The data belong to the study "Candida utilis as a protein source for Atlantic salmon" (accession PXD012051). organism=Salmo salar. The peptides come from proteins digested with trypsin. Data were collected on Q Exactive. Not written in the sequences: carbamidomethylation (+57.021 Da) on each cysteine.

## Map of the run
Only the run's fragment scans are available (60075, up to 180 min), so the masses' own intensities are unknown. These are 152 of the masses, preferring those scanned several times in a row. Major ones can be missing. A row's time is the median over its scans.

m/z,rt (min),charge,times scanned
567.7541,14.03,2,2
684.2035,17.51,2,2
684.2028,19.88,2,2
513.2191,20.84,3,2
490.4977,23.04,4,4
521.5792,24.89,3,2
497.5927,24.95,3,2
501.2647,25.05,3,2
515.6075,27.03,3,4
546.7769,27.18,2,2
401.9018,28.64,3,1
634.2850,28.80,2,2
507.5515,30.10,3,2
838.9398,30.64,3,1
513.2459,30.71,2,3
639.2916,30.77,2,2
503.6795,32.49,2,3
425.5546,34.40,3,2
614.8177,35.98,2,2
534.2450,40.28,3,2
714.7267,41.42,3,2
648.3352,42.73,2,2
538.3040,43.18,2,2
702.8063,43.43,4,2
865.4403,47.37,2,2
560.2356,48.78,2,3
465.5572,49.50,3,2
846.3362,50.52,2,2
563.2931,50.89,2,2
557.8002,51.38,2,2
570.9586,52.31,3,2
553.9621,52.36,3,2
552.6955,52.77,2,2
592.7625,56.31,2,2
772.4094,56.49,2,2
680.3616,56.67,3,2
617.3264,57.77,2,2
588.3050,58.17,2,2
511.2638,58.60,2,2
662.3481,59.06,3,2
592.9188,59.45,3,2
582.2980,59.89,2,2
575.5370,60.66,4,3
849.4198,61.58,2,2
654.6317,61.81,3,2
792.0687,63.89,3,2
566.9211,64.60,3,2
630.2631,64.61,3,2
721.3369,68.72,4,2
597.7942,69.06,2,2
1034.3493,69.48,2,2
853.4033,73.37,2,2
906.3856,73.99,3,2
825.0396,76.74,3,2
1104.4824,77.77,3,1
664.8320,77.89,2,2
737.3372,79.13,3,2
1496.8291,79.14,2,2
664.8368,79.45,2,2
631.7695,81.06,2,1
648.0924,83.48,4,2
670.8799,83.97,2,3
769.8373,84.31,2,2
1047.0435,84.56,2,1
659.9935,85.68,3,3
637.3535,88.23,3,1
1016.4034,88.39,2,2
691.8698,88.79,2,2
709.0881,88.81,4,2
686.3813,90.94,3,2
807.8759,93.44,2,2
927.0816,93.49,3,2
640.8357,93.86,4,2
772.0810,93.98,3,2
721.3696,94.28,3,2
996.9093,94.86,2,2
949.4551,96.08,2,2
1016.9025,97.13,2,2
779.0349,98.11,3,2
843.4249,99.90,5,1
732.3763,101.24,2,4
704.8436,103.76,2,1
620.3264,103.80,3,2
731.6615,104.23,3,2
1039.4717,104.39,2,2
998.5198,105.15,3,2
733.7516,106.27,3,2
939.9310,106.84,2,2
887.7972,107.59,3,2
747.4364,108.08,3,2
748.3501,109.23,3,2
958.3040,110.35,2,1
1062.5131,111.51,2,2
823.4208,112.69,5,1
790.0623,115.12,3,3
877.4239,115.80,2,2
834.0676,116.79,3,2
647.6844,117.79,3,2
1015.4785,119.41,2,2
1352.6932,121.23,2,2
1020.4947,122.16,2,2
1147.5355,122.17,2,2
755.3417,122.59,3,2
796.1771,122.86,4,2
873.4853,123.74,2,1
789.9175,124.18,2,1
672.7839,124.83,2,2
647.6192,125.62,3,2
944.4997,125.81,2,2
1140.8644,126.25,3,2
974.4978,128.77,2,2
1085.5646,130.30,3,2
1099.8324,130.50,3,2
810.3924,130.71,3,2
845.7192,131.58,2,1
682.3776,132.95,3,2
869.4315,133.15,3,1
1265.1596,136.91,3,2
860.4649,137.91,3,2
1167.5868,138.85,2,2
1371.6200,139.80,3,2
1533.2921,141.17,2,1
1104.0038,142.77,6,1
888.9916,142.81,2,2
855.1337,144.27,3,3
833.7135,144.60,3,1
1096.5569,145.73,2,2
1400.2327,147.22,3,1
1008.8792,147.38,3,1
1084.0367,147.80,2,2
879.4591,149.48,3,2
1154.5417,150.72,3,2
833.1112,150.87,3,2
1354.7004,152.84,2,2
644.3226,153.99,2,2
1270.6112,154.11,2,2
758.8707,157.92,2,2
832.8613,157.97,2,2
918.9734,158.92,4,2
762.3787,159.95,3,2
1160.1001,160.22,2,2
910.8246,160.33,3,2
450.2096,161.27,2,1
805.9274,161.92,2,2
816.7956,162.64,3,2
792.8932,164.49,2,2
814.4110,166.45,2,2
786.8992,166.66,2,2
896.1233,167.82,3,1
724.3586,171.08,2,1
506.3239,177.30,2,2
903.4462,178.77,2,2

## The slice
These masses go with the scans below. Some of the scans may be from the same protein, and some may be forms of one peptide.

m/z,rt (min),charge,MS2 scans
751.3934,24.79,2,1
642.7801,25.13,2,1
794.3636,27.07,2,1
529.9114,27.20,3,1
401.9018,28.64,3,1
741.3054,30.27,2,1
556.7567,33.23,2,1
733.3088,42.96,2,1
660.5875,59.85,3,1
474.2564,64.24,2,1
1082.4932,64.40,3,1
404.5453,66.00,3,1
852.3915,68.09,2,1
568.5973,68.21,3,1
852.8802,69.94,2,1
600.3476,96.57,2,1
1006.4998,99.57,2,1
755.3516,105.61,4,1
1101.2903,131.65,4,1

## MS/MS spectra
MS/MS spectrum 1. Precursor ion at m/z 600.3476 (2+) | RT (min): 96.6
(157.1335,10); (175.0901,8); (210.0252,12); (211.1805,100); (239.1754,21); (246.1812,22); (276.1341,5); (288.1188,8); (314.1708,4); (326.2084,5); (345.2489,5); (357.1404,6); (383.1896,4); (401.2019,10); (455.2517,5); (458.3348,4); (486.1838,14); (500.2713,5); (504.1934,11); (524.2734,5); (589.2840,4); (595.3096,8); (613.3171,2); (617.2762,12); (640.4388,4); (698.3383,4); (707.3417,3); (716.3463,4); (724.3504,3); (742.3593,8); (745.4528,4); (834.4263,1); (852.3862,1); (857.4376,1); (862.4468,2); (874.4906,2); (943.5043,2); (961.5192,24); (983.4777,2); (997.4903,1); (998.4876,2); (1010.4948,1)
Marked peaks: 246.1812 y2 +KV | 345.2489 y3 +V | 458.3348 y4 +L | 745.4528 y7 +SAE | 874.4906 y8 +E | 961.5192 y9 +S | 239.1754 b2 +[Delta:H(2)C(2)]-LV | 326.2084 b3 +S | 455.2517 b4 +E | 613.3171 b6 +SA | 742.3593 b7 +E | 943.5043 y9-H2O | 524.2734 b5-H2O | 595.3096 b6-H2O | 724.3504 b7-H2O | 211.1805 a2 | 288.1188 int ESA | 314.1708 int AEL | 401.2019 int SAEL
Rank 1: [Delta:H(2)C(2)]-LVSESAELVKV [good]
From: Albumin 1 (alb1, P21848) (or a close relative)

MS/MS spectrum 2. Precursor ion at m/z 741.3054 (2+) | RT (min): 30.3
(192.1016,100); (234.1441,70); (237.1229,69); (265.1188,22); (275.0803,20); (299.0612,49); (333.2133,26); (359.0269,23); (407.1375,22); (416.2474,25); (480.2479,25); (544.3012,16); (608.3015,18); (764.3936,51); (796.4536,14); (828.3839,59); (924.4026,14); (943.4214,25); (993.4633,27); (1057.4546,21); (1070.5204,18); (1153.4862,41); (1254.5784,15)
Marked peaks: 234.1441 y2 +SK | 333.2133 y3 +V | 480.2479 y4 +M[Oxidation] | 608.3015 y5 +Q | 828.3839 y7 +GY | 943.4214 y8 +D | 1057.4546 y9 +N | 265.1188 b2 +YT | 416.2474 y4-CH4SO | 764.3936 y7-CH4SO | 993.4633 y9-CH4SO | 1153.4862 y10-CH4SO | 407.1375 b3-H2O | 237.1229 a2 | 275.0803 int CN
Rank 1: YTCNDGYQM[Oxidation]VSK [firm]
From: Complement factor H (cfhl5, A0ABM3CBB4)

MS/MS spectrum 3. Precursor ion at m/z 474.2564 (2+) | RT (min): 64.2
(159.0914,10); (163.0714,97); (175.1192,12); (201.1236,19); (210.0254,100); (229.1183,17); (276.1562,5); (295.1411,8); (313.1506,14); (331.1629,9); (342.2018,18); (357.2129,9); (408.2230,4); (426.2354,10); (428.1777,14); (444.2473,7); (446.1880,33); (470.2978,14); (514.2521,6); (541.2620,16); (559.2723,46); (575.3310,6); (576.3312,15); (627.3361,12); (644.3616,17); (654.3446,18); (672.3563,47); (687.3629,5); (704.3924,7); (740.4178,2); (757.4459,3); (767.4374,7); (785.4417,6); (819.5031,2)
Marked peaks: 163.0714 y2 +SG | 276.1562 y3 +L | 331.1629 b3 +DSK | 446.1880 b4 +D | 559.2723 b5 +L | 672.3563 b6 +L | 785.4417 b7 +L | 313.1506 b3-H2O | 428.1777 b4-H2O | 541.2620 b5-H2O | 654.3446 b6-H2O | 767.4374 b7-H2O | 644.3616 a6 | 757.4459 a7 | 201.1236 int LS | 229.1183 int DL | 342.2018 int DLL | 357.2129 int KDL | 444.2473 int SKDL | 470.2978 int KDLL
Rank 1: DSKDLLLSG [firm]
From: Albumin 1 (alb1, P21848) (or a close relative)

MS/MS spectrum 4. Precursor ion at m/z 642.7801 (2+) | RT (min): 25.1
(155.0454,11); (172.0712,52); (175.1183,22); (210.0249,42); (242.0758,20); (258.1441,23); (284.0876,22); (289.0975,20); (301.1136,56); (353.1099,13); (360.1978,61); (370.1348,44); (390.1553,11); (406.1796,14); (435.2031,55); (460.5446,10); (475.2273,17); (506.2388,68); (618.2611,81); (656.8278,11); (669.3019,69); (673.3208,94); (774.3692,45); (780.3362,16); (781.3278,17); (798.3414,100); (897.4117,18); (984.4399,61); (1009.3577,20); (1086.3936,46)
Marked peaks: 435.2031 y3 +CQK | 506.2388 y4 +A | 669.3019 y5 +Y | 798.3414 y6 +E | 897.4117 y7 +V | 984.4399 y8 +S | 172.0712 b2 +NG | 301.1136 b3 +E | 258.1441 y2-NH3 | 780.3362 y6-H2O | 155.0454 b2-NH3 | 284.0876 b3-NH3 | 370.1348 b4-H2O | 289.0975 int CQ
Rank 1: NGESVEYACQK [firm]
From: Complement factor H (cfhl5, A0ABM3CBB4)

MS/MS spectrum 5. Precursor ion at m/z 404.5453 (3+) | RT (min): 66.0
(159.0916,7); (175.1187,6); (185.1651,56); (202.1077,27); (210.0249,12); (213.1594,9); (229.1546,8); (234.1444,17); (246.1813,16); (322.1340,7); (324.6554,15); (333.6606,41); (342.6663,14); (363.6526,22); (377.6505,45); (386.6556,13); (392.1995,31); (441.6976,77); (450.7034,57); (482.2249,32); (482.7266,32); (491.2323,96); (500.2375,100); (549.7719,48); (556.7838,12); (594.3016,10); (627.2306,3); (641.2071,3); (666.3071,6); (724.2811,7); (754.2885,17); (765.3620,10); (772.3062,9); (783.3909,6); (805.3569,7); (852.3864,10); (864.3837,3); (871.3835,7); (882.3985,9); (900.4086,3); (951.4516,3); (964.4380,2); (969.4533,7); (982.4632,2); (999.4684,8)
Marked peaks: 246.1813 y2 +KV | 783.3909 y7 | 392.1995 y7++ | 999.4684 y9 +SE | 500.2375 y9++ | 549.7719 y10++ +V | 213.1594 b2 +LV | 754.2885 b7 | 229.1546 y2-NH3 | 491.2323 y9-H2O++ | 185.1651 a2
Rank 1: LVSESAELVKV and a calcium ion in place of two protons (+37.947 Da), position not fixed by the fragments [good]
From: Albumin 1 (alb1, P21848) (or a close relative)

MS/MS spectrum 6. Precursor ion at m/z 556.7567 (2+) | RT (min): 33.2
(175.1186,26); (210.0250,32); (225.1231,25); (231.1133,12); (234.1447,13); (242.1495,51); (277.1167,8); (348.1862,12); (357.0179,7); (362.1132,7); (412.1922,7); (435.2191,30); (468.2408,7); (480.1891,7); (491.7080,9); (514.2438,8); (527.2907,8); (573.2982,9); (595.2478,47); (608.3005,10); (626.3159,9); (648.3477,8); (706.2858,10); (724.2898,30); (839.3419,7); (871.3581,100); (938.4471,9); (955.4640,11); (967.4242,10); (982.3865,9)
Marked peaks: 234.1447 y2 +SK | 348.1862 y3 +N | 435.2191 y4 +S | 595.2478 y5 +C | 724.2898 y6 +E | 871.3581 y7 +F | 242.1495 b2 +LQ | 706.2858 y6-H2O | 982.3865 y8-NH3 | 225.1231 b2-NH3 | 277.1167 int FE | 362.1132 int CSN
Rank 1: LQFECSNSK [firm]
From: Complement factor H (cfhl5, A0ABM3CBB4)

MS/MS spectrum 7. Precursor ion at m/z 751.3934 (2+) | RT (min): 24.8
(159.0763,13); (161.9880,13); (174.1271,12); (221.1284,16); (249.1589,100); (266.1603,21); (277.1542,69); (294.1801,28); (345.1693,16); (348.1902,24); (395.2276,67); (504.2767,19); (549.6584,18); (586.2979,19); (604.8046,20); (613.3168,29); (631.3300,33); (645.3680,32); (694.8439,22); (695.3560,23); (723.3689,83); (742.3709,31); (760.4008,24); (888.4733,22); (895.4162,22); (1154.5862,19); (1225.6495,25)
Marked peaks: 294.1801 y2 +FK | 395.2276 y3 +T | 645.3680 y5 +HI | 760.4008 y6 +D | 1154.5862 y9 +EHK | 613.3168 y10++ +A | 694.8439 y11++ +Y | 277.1542 b2 +LY | 348.1902 b3 +A | 604.8046 b10++ | 504.2767 y8-H2O++ | 249.1589 a2 | 266.1603 int HK
Rank 1: LYAEHKDHITFK [firm]
From: Complement factor H (cfhl5, A0ABM3CBB4)

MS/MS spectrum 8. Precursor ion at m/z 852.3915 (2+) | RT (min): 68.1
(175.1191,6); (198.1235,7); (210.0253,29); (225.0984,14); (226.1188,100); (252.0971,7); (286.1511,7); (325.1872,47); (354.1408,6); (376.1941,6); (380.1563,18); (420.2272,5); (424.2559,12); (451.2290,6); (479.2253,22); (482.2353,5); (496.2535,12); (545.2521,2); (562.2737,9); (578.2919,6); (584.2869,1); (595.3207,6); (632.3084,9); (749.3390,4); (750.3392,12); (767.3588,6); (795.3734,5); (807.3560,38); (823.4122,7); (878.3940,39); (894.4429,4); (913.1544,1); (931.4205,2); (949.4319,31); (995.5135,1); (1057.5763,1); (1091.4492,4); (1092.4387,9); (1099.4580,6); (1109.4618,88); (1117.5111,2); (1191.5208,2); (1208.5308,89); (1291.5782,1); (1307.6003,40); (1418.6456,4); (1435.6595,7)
Marked peaks: 175.1191 y1 +R | 376.1941 y3 +NS | 562.2737 y4 +W | 750.3392 y6 +GM | 807.3560 y7 +G | 878.3940 y8 +A | 949.4319 y9 +A | 1109.4618 y10 +C | 1208.5308 y11 +V | 1307.6003 y12 +V | 1435.6595 y13 +Q | 496.2535 b5 | 595.3207 b6 +V | 545.2521 y4-NH3 | 931.4205 y9-H2O | 1091.4492 y10-H2O | 1092.4387 y10-NH3 | 252.0971 b3-NH3 | 380.1563 b4-NH3 | 479.2253 b5-NH3 | 578.2919 b6-NH3 | 198.1235 int PQ-CO | 226.1188 int PQ | 325.1872 int PQV | 424.2559 int PQVV | 584.2869 int PQVVC
Rank 1: GNPQVVCAAGGMWNSR [firm]
From: Complement factor H (cfhl5, A0ABM3CBB4)

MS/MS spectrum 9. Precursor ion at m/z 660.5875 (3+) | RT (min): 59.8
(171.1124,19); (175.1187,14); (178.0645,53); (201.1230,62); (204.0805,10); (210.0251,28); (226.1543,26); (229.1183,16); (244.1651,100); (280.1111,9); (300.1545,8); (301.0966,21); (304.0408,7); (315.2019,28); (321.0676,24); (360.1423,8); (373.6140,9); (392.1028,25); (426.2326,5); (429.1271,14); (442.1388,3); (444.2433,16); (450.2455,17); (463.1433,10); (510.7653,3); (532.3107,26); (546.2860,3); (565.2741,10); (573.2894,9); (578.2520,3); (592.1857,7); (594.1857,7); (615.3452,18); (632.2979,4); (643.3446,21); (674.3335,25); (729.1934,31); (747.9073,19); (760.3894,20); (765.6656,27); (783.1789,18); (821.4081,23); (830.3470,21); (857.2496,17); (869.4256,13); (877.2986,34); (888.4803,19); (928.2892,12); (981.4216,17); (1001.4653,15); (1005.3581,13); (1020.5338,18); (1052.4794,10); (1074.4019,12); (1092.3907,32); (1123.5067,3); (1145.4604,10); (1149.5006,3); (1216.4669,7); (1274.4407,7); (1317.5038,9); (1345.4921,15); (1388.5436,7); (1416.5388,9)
Marked peaks: 244.1651 y2 +PK | 315.2019 y3 +A | 444.2433 y4 +E | 573.2894 y5 +E | 674.3335 y6 +T | 821.4081 y7 +F | 981.4216 y8 +C | 1052.4794 y9 +A | 1123.5067 y10 +A | 830.3470 y15++ | 321.0676 b2 +CC | 392.1028 b3 +A | 463.1433 b4 +A | 592.1857 b5 +E | 729.1934 b6 +D[Cation:Na] | 857.2496 b7 +Q | 928.2892 b8 +A | 226.1543 y2-H2O | 426.2326 y4-H2O | 360.1423 int TEE
Rank 1: CCAAEDQAACFTEEAPK with a sodium ion in place of a proton (+21.982 Da) (unlocalised) [good]
From: Albumin 1 (alb1, P21848) (or a close relative)

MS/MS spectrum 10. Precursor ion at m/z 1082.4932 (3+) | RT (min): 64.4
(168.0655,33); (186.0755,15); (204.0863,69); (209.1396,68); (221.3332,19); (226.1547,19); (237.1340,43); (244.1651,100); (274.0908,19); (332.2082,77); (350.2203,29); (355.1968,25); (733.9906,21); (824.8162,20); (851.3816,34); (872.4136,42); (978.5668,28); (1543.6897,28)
Marked peaks: 244.1651 y2 +PK | 872.4136 y7 | 851.3816 y14++ | 237.1340 b2 +HV | 350.2203 b3 +L | 1543.6897 b14 | 226.1547 y2-H2O | 355.1968 y3-H2O | 332.2082 b3-H2O | 209.1396 a2
Rank 1: HVLKGESEVTCSTN[Deamidated]GQWSHSFPICEEPK via the M+1 peak [tentative]
From: Complement factor H (cfhl5, A0ABM3CBB4), if the peptide is right

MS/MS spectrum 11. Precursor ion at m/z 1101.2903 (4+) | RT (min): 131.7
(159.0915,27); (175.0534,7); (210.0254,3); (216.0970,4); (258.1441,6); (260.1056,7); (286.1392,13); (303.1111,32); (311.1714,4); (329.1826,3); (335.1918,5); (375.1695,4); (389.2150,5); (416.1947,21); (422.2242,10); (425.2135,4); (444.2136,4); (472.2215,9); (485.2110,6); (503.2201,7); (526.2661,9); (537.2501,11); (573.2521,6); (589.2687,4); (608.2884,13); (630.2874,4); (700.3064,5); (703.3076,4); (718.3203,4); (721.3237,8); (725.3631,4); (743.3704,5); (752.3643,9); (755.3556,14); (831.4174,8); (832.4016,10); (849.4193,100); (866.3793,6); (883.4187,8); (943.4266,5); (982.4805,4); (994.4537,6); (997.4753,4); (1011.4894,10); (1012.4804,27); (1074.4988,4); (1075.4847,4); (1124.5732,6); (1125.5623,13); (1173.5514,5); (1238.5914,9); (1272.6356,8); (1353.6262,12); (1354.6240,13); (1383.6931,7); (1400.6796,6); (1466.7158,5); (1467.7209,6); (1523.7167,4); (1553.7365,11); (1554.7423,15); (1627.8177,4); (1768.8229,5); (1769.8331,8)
Marked peaks: 389.2150 y3 +QNK | 526.2661 y4 +H | 752.3643 y6 +PE | 849.4193 y7 +P | 425.2135 y7++ | 1012.4804 y8 +Y | 1125.5623 y9 +L | 1272.6356 y10 +F | 1400.6796 y11 +Q | 1627.8177 y13 +NI | 286.1392 b3 +DGI | 472.2215 b4 +W | 630.2874 b6 +TG | 743.3704 b7 +L | 831.4174 y7-H2O | 832.4016 y7-NH3 | 725.3631 b7-H2O | 258.1441 a3 | 216.0970 int NT | 375.1695 int ITC | 589.2687 int PPEHQ | 159.0915 W immonium
Rank 1: DGIWTGLITCLKPCTVDEQLMNTQNIQFLYPPEHQNK [good]
From: Complement factor H (cfhl5, A0ABM3CBB4)

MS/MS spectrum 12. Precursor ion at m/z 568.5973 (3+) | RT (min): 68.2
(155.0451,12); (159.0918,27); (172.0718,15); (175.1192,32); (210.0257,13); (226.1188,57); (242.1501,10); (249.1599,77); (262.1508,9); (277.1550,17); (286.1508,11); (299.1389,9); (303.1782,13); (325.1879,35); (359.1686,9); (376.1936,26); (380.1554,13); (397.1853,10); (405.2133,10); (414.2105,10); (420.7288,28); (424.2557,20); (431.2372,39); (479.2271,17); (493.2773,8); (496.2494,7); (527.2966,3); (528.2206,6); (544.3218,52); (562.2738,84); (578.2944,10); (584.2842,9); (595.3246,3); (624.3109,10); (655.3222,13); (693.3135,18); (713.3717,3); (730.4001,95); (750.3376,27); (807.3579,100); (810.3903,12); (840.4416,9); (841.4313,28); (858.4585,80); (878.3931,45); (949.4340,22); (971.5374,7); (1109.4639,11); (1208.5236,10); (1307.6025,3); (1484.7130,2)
Same neutral mass as scan 8, at another charge and at about the same time. Recurring here: that scan's y4, y6, y7, y8, y9, y10, y11 and y12.
Marked peaks: 175.1192 y1 +R | 262.1508 y2 +S | 376.1936 y3 +N | 562.2738 y4 +W | 693.3135 y5 +M | 750.3376 y6 +G | 807.3579 y7 +G | 878.3931 y8 +A | 949.4340 y9 +A | 1109.4639 y10 +C | 1208.5236 y11 +V | 1307.6025 y12 +V | 172.0718 b2 +GN | 397.1853 b4 +PQ | 496.2494 b5 +V | 595.3246 b6 +V | 359.1686 y3-NH3 | 155.0451 b2-NH3 | 380.1554 b4-NH3 | 479.2271 b5-NH3 | 578.2944 b6-NH3 | 226.1188 int PQ | 325.1879 int PQV | 424.2557 int PQVV | 584.2842 int PQVVC | 655.3222 int PQVVCA | 159.0918 W immonium
Rank 1: GNPQVVCAAGGMWNSR [firm]
From: Complement factor H (cfhl5, A0ABM3CBB4)
Probable co-eluting peptide: YLQWIQQR (2+), giving 277.1550 b2 | 303.1782 y2 | 405.2133 b3 | 431.2372 y3 | 544.3218 y4 | 730.4001 y5 | 858.4585 y6 | 971.5374 y7

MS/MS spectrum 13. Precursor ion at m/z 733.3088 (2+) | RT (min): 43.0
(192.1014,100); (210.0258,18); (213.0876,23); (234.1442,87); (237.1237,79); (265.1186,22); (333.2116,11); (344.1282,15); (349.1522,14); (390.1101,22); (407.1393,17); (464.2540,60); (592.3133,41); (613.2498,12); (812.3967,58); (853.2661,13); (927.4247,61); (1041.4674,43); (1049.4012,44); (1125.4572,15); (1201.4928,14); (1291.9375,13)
Compared with scan 2, this peptide measures about 15.99 Da lighter. Shared peaks include scan 2's b2, y2 and y3. Moved by the same mass: that scan's y4 to 464.2540, y5 to 592.3133, y7 to 812.3967, y8 to 927.4247, y9 to 1041.4674.
Marked peaks: 234.1442 y2 +SK | 333.2116 y3 +V | 464.2540 y4 +M | 592.3133 y5 +Q | 812.3967 y7 +GY | 927.4247 y8 +D | 1041.4674 y9 +N | 1201.4928 y10 +C | 265.1186 b2 +YT | 407.1393 b3-H2O | 237.1237 a2 | 349.1522 int GYQ | 390.1101 int CND
Rank 1: YTCNDGYQMVSK [firm]
From: Complement factor H (cfhl5, A0ABM3CBB4)

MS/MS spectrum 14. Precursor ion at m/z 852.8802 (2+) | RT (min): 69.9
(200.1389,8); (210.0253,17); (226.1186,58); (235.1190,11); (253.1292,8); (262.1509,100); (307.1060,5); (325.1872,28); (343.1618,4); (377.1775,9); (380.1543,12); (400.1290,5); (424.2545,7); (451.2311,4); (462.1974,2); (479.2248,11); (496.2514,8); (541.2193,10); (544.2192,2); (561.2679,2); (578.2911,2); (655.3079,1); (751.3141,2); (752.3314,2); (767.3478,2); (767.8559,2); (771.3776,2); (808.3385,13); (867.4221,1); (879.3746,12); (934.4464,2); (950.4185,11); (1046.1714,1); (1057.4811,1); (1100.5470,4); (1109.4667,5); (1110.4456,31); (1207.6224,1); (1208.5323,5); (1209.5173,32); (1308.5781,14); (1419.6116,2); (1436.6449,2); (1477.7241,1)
Against scan 12, this peptide measures about 0.98 Da heavier. Recurring here: that scan's b5 and y2. Shifted by that mass: scan 12's y3 to 377.1775, y6 to 751.3141, y7 to 808.3385, y8 to 879.3746, y9 to 950.4185.
Marked peaks: 262.1509 y2 +SR | 377.1775 y3 +N[Deamidated] | 751.3141 y6 +GMW | 808.3385 y7 +G | 879.3746 y8 +A | 950.4185 y9 +A | 1110.4456 y10 +C | 1209.5173 y11 +V | 1308.5781 y12 +V | 1436.6449 y13 +Q | 767.3478 y14++ +P | 496.2514 b5 | 1419.6116 y13-NH3 | 380.1543 b4-NH3 | 479.2248 b5-NH3 | 578.2911 b6-NH3 | 226.1186 int PQ | 325.1872 int PQV | 424.2545 int PQVV | 767.8559 y14++ 13C
Rank 1: GNPQVVCAAGGMWN[Deamidated]SR [firm]
From: Complement factor H (cfhl5, A0ABM3CBB4)

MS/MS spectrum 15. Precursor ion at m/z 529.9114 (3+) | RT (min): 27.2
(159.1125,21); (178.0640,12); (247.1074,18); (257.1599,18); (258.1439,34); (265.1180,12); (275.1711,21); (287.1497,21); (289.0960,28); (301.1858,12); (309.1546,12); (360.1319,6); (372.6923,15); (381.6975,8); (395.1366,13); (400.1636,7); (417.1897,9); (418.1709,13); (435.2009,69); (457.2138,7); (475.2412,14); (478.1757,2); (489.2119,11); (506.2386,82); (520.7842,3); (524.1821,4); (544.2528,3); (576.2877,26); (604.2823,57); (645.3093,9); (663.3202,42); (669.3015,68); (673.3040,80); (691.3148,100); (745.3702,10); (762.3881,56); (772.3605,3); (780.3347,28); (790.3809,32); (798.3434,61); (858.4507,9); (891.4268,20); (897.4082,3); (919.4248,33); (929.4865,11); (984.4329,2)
Against scan 4, the neutral mass is about 303.17 Da heavier. Recurring here: scan 4's y3, y4, y5, y6 and y7. Shifted by that mass: that scan's b2 to 475.2412 (b4 here), b3 to 604.2823 (b5 here).
Marked peaks: 275.1711 y2 +QK | 435.2009 y3 +C | 506.2386 y4 +A | 669.3015 y5 +Y | 798.3434 y6 +E | 897.4082 y7 +V | 475.2412 b4 | 604.2823 b5 +E | 691.3148 b6 +S | 790.3809 b7 +V | 919.4248 b8 +E | 257.1599 y2-H2O | 258.1439 y2-NH3 | 417.1897 y3-H2O | 418.1709 y3-NH3 | 489.2119 y4-NH3 | 780.3347 y6-H2O | 287.1497 b2-NH3 | 673.3040 b6-H2O | 576.2877 a5 | 663.3202 a6 | 762.3881 a7 | 891.4268 a8 | 289.0960 int CQ | 360.1319 int ACQ | 395.1366 int YAC | 457.2138 int RNGE | 524.1821 int EYAC
Rank 1: FRNGESVEYACQK [firm]
From: Complement factor H (cfhl5, A0ABM3CBB4)

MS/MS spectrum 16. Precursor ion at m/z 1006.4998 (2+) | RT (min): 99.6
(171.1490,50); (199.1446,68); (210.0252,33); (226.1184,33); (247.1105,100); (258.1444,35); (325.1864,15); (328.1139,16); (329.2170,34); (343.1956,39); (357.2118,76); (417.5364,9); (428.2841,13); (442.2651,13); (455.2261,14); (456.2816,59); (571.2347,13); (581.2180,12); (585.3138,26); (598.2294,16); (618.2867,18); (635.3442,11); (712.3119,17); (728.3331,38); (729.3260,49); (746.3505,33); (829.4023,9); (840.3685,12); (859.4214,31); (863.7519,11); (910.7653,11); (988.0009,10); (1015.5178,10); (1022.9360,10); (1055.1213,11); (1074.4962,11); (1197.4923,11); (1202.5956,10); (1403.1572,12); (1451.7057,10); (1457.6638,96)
Marked peaks: 455.2261 y4 | 618.2867 y5 +Y | 746.3505 y6 +Q | 859.4214 y7 +I | 1015.5178 y9 +GV | 1457.6638 y13 | 729.3260 y13++ | 199.1446 b2 +VV | 442.2651 b5 +VSG | 728.3331 y6-H2O | 171.1490 a2 | 258.1444 int SGL | 328.1139 int PDD | 343.1956 int VVSG | 357.2118 int VSGL
Rank 1: VVVSGLPDDDGVIQYGHEL [good]
From: Complement factor H (cfhl5, A0ABM3CBB4)

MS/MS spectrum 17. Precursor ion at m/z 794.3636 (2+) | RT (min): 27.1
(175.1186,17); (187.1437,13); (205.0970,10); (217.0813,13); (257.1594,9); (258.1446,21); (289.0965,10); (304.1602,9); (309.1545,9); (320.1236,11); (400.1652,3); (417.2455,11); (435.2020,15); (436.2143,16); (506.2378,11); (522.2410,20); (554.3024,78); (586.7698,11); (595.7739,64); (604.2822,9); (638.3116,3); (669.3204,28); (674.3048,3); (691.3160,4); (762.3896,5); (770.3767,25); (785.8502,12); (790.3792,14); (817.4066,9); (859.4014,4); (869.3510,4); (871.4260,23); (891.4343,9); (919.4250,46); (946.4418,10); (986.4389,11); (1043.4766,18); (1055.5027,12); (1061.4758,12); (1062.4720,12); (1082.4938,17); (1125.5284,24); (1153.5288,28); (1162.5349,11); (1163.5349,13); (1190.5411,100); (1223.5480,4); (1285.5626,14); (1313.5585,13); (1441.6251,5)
Same neutral mass as scan 15, at another charge and at about the same time. Recurring here: that scan's b5, b6, b7, b8, y3 and y4.
Marked peaks: 435.2020 y3 +CQK | 506.2378 y4 +A | 604.2822 b5 | 691.3160 b6 +S | 790.3792 b7 +V | 919.4250 b8 +E | 1082.4938 b9 +Y | 1153.5288 b10 +A | 1313.5585 b11 +C | 1441.6251 b12 +Q | 257.1594 y2-H2O | 258.1446 y2-NH3 | 762.3896 a7 | 891.4343 a8 | 1125.5284 a10 | 1285.5626 a11 | 785.8502 precursor-NH3++
Rank 1: FRNGESVEYACQK [firm]
From: Complement factor H (cfhl5, A0ABM3CBB4)

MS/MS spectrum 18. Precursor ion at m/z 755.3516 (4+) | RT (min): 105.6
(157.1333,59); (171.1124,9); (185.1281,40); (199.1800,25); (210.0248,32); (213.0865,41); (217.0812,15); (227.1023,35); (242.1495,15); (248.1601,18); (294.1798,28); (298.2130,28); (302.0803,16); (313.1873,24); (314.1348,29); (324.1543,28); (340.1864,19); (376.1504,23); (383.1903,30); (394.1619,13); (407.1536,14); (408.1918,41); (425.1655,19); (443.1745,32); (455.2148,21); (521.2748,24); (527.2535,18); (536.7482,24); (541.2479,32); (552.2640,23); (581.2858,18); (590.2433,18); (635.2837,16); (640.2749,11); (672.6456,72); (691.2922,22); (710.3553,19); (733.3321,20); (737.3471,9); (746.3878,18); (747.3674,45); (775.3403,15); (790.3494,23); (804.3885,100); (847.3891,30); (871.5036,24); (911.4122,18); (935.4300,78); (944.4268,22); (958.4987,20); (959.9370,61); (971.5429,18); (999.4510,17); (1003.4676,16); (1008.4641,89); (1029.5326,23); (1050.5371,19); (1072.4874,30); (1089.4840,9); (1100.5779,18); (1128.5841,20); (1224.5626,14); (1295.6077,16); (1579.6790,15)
Marked peaks: 248.1601 y2 +TK | 408.1918 y3 +C | 521.2748 y4 +L | 747.3674 y6 +PE | 804.3885 y7 +G | 935.4300 y8 +M | 1072.4874 y9 +H | 536.7482 y9++ | 1579.6790 y14 | 790.3494 y14++ | 911.4122 y16++ +EL | 959.9370 y17++ +P | 1008.4641 y18++ +P | 672.6456 y18+++ | 185.1281 b2 +AI | 313.1873 b3 +Q | 1003.4676 b9 | 999.4510 y18-H2O++ | 737.3471 b7-H2O | 157.1333 a2 | 213.0865 int PD | 217.0812 int DT | 227.1023 int PE | 242.1495 int IQ | 314.1348 int PDT | 324.1543 int PPE | 340.1864 int PEL | 443.1745 int PDTE | 455.2148 int PELD | 552.2640 int PPELD | 590.2433 int PDTEF | 691.2922 int PDTEFT
Rank 1: AIQPDTEFTPPELDASSFHMGPELCTK [firm]
From: Albumin 1 (alb1, P21848) (or a close relative)

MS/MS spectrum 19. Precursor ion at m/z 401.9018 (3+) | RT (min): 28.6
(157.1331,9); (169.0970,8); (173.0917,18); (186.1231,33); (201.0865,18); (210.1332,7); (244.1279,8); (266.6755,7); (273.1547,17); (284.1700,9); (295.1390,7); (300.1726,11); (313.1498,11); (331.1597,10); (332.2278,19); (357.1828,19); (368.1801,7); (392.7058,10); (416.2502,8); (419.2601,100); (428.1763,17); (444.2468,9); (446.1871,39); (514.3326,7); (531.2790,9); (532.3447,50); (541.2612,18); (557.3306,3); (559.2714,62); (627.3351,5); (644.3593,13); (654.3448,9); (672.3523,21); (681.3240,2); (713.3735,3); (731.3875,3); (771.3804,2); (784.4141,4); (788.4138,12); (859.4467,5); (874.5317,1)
Relative to scan 3, the neutral mass is about 256.19 Da heavier. Shared peaks include scan 3's b3, b4, b5 and b6. Shifted by that mass: that scan's y2 to 419.2601 (y4 here), y3 to 532.3447 (y5 here).
Marked peaks: 332.2278 y3 +GKK | 419.2601 y4 +S | 210.1332 y4++ | 532.3447 y5 +L | 266.6755 y5++ | 331.1597 b3 +DSK | 446.1871 b4 +D | 559.2714 b5 +L | 672.3523 b6 +L | 514.3326 y5-H2O | 313.1498 b3-H2O | 428.1763 b4-H2O | 541.2612 b5-H2O | 654.3448 b6-H2O | 531.2790 a5 | 644.3593 a6 | 186.1231 int GK | 244.1279 int KD | 273.1547 int SGK | 444.2468 int SKDL
Rank 1: DSKDLLLSGKK [firm]
From: Albumin 1 (alb1, P21848) (or a close relative)

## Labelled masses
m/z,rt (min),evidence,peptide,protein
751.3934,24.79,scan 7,LYAEHKDHITFK,cfhl5
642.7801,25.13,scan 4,NGESVEYACQK,cfhl5
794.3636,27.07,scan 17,FRNGESVEYACQK,cfhl5
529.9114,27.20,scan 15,FRNGESVEYACQK,cfhl5
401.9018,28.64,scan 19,DSKDLLLSGKK,alb1 (or a close relative)
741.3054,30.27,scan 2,YTCNDGYQM[Oxidation]VSK,cfhl5
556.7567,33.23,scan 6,LQFECSNSK,cfhl5
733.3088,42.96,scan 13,YTCNDGYQMVSK,cfhl5
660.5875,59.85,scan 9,"CCAAEDQAACFTEEAPK plus a sodium ion in place of a proton (+21.982 Da), site not determined",alb1 (or a close relative)
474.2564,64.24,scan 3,DSKDLLLSG,alb1 (or a close relative)
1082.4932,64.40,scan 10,HVLKGESEVTCSTN[Deamidated]GQWSHSFPICEEPK via the M+1 peak (uncertain),"cfhl5, if the peptide is right"
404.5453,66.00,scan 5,"LVSESAELVKV, carrying a calcium ion in place of two protons (+37.947 Da) at an undetermined site",alb1 (or a close relative)
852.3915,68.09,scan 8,GNPQVVCAAGGMWNSR,cfhl5
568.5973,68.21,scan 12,GNPQVVCAAGGMWNSR,cfhl5
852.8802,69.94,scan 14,GNPQVVCAAGGMWN[Deamidated]SR,cfhl5
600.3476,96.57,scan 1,[Delta:H(2)C(2)]-LVSESAELVKV,alb1 (or a close relative)
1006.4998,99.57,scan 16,VVVSGLPDDDGVIQYGHEL,cfhl5
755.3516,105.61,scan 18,AIQPDTEFTPPELDASSFHMGPELCTK,alb1 (or a close relative)
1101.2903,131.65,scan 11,DGIWTGLITCLKPCTVDEQLMNTQNIQFLYPPEHQNK,cfhl5

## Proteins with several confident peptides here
- Scans 1, 3, 5, 9, 18 and 19: 5 peptides of Albumin 1 (alb1, P21848). These scans cover residues 513-550 and 581-608 of its 608 residues. Each could also come from a close relative.
- Scans 2, 4, 6, 7, 8, 11, 12, 13, 14, 15, 16 and 17: 8 peptides of Complement factor H (cfhl5, A0ABM3CBB4). These scans cover residues 130-141, 173-191, 204-219, 253-261, 311-323 and 338-386 of its 415 residues. Scan 10 may belong here too.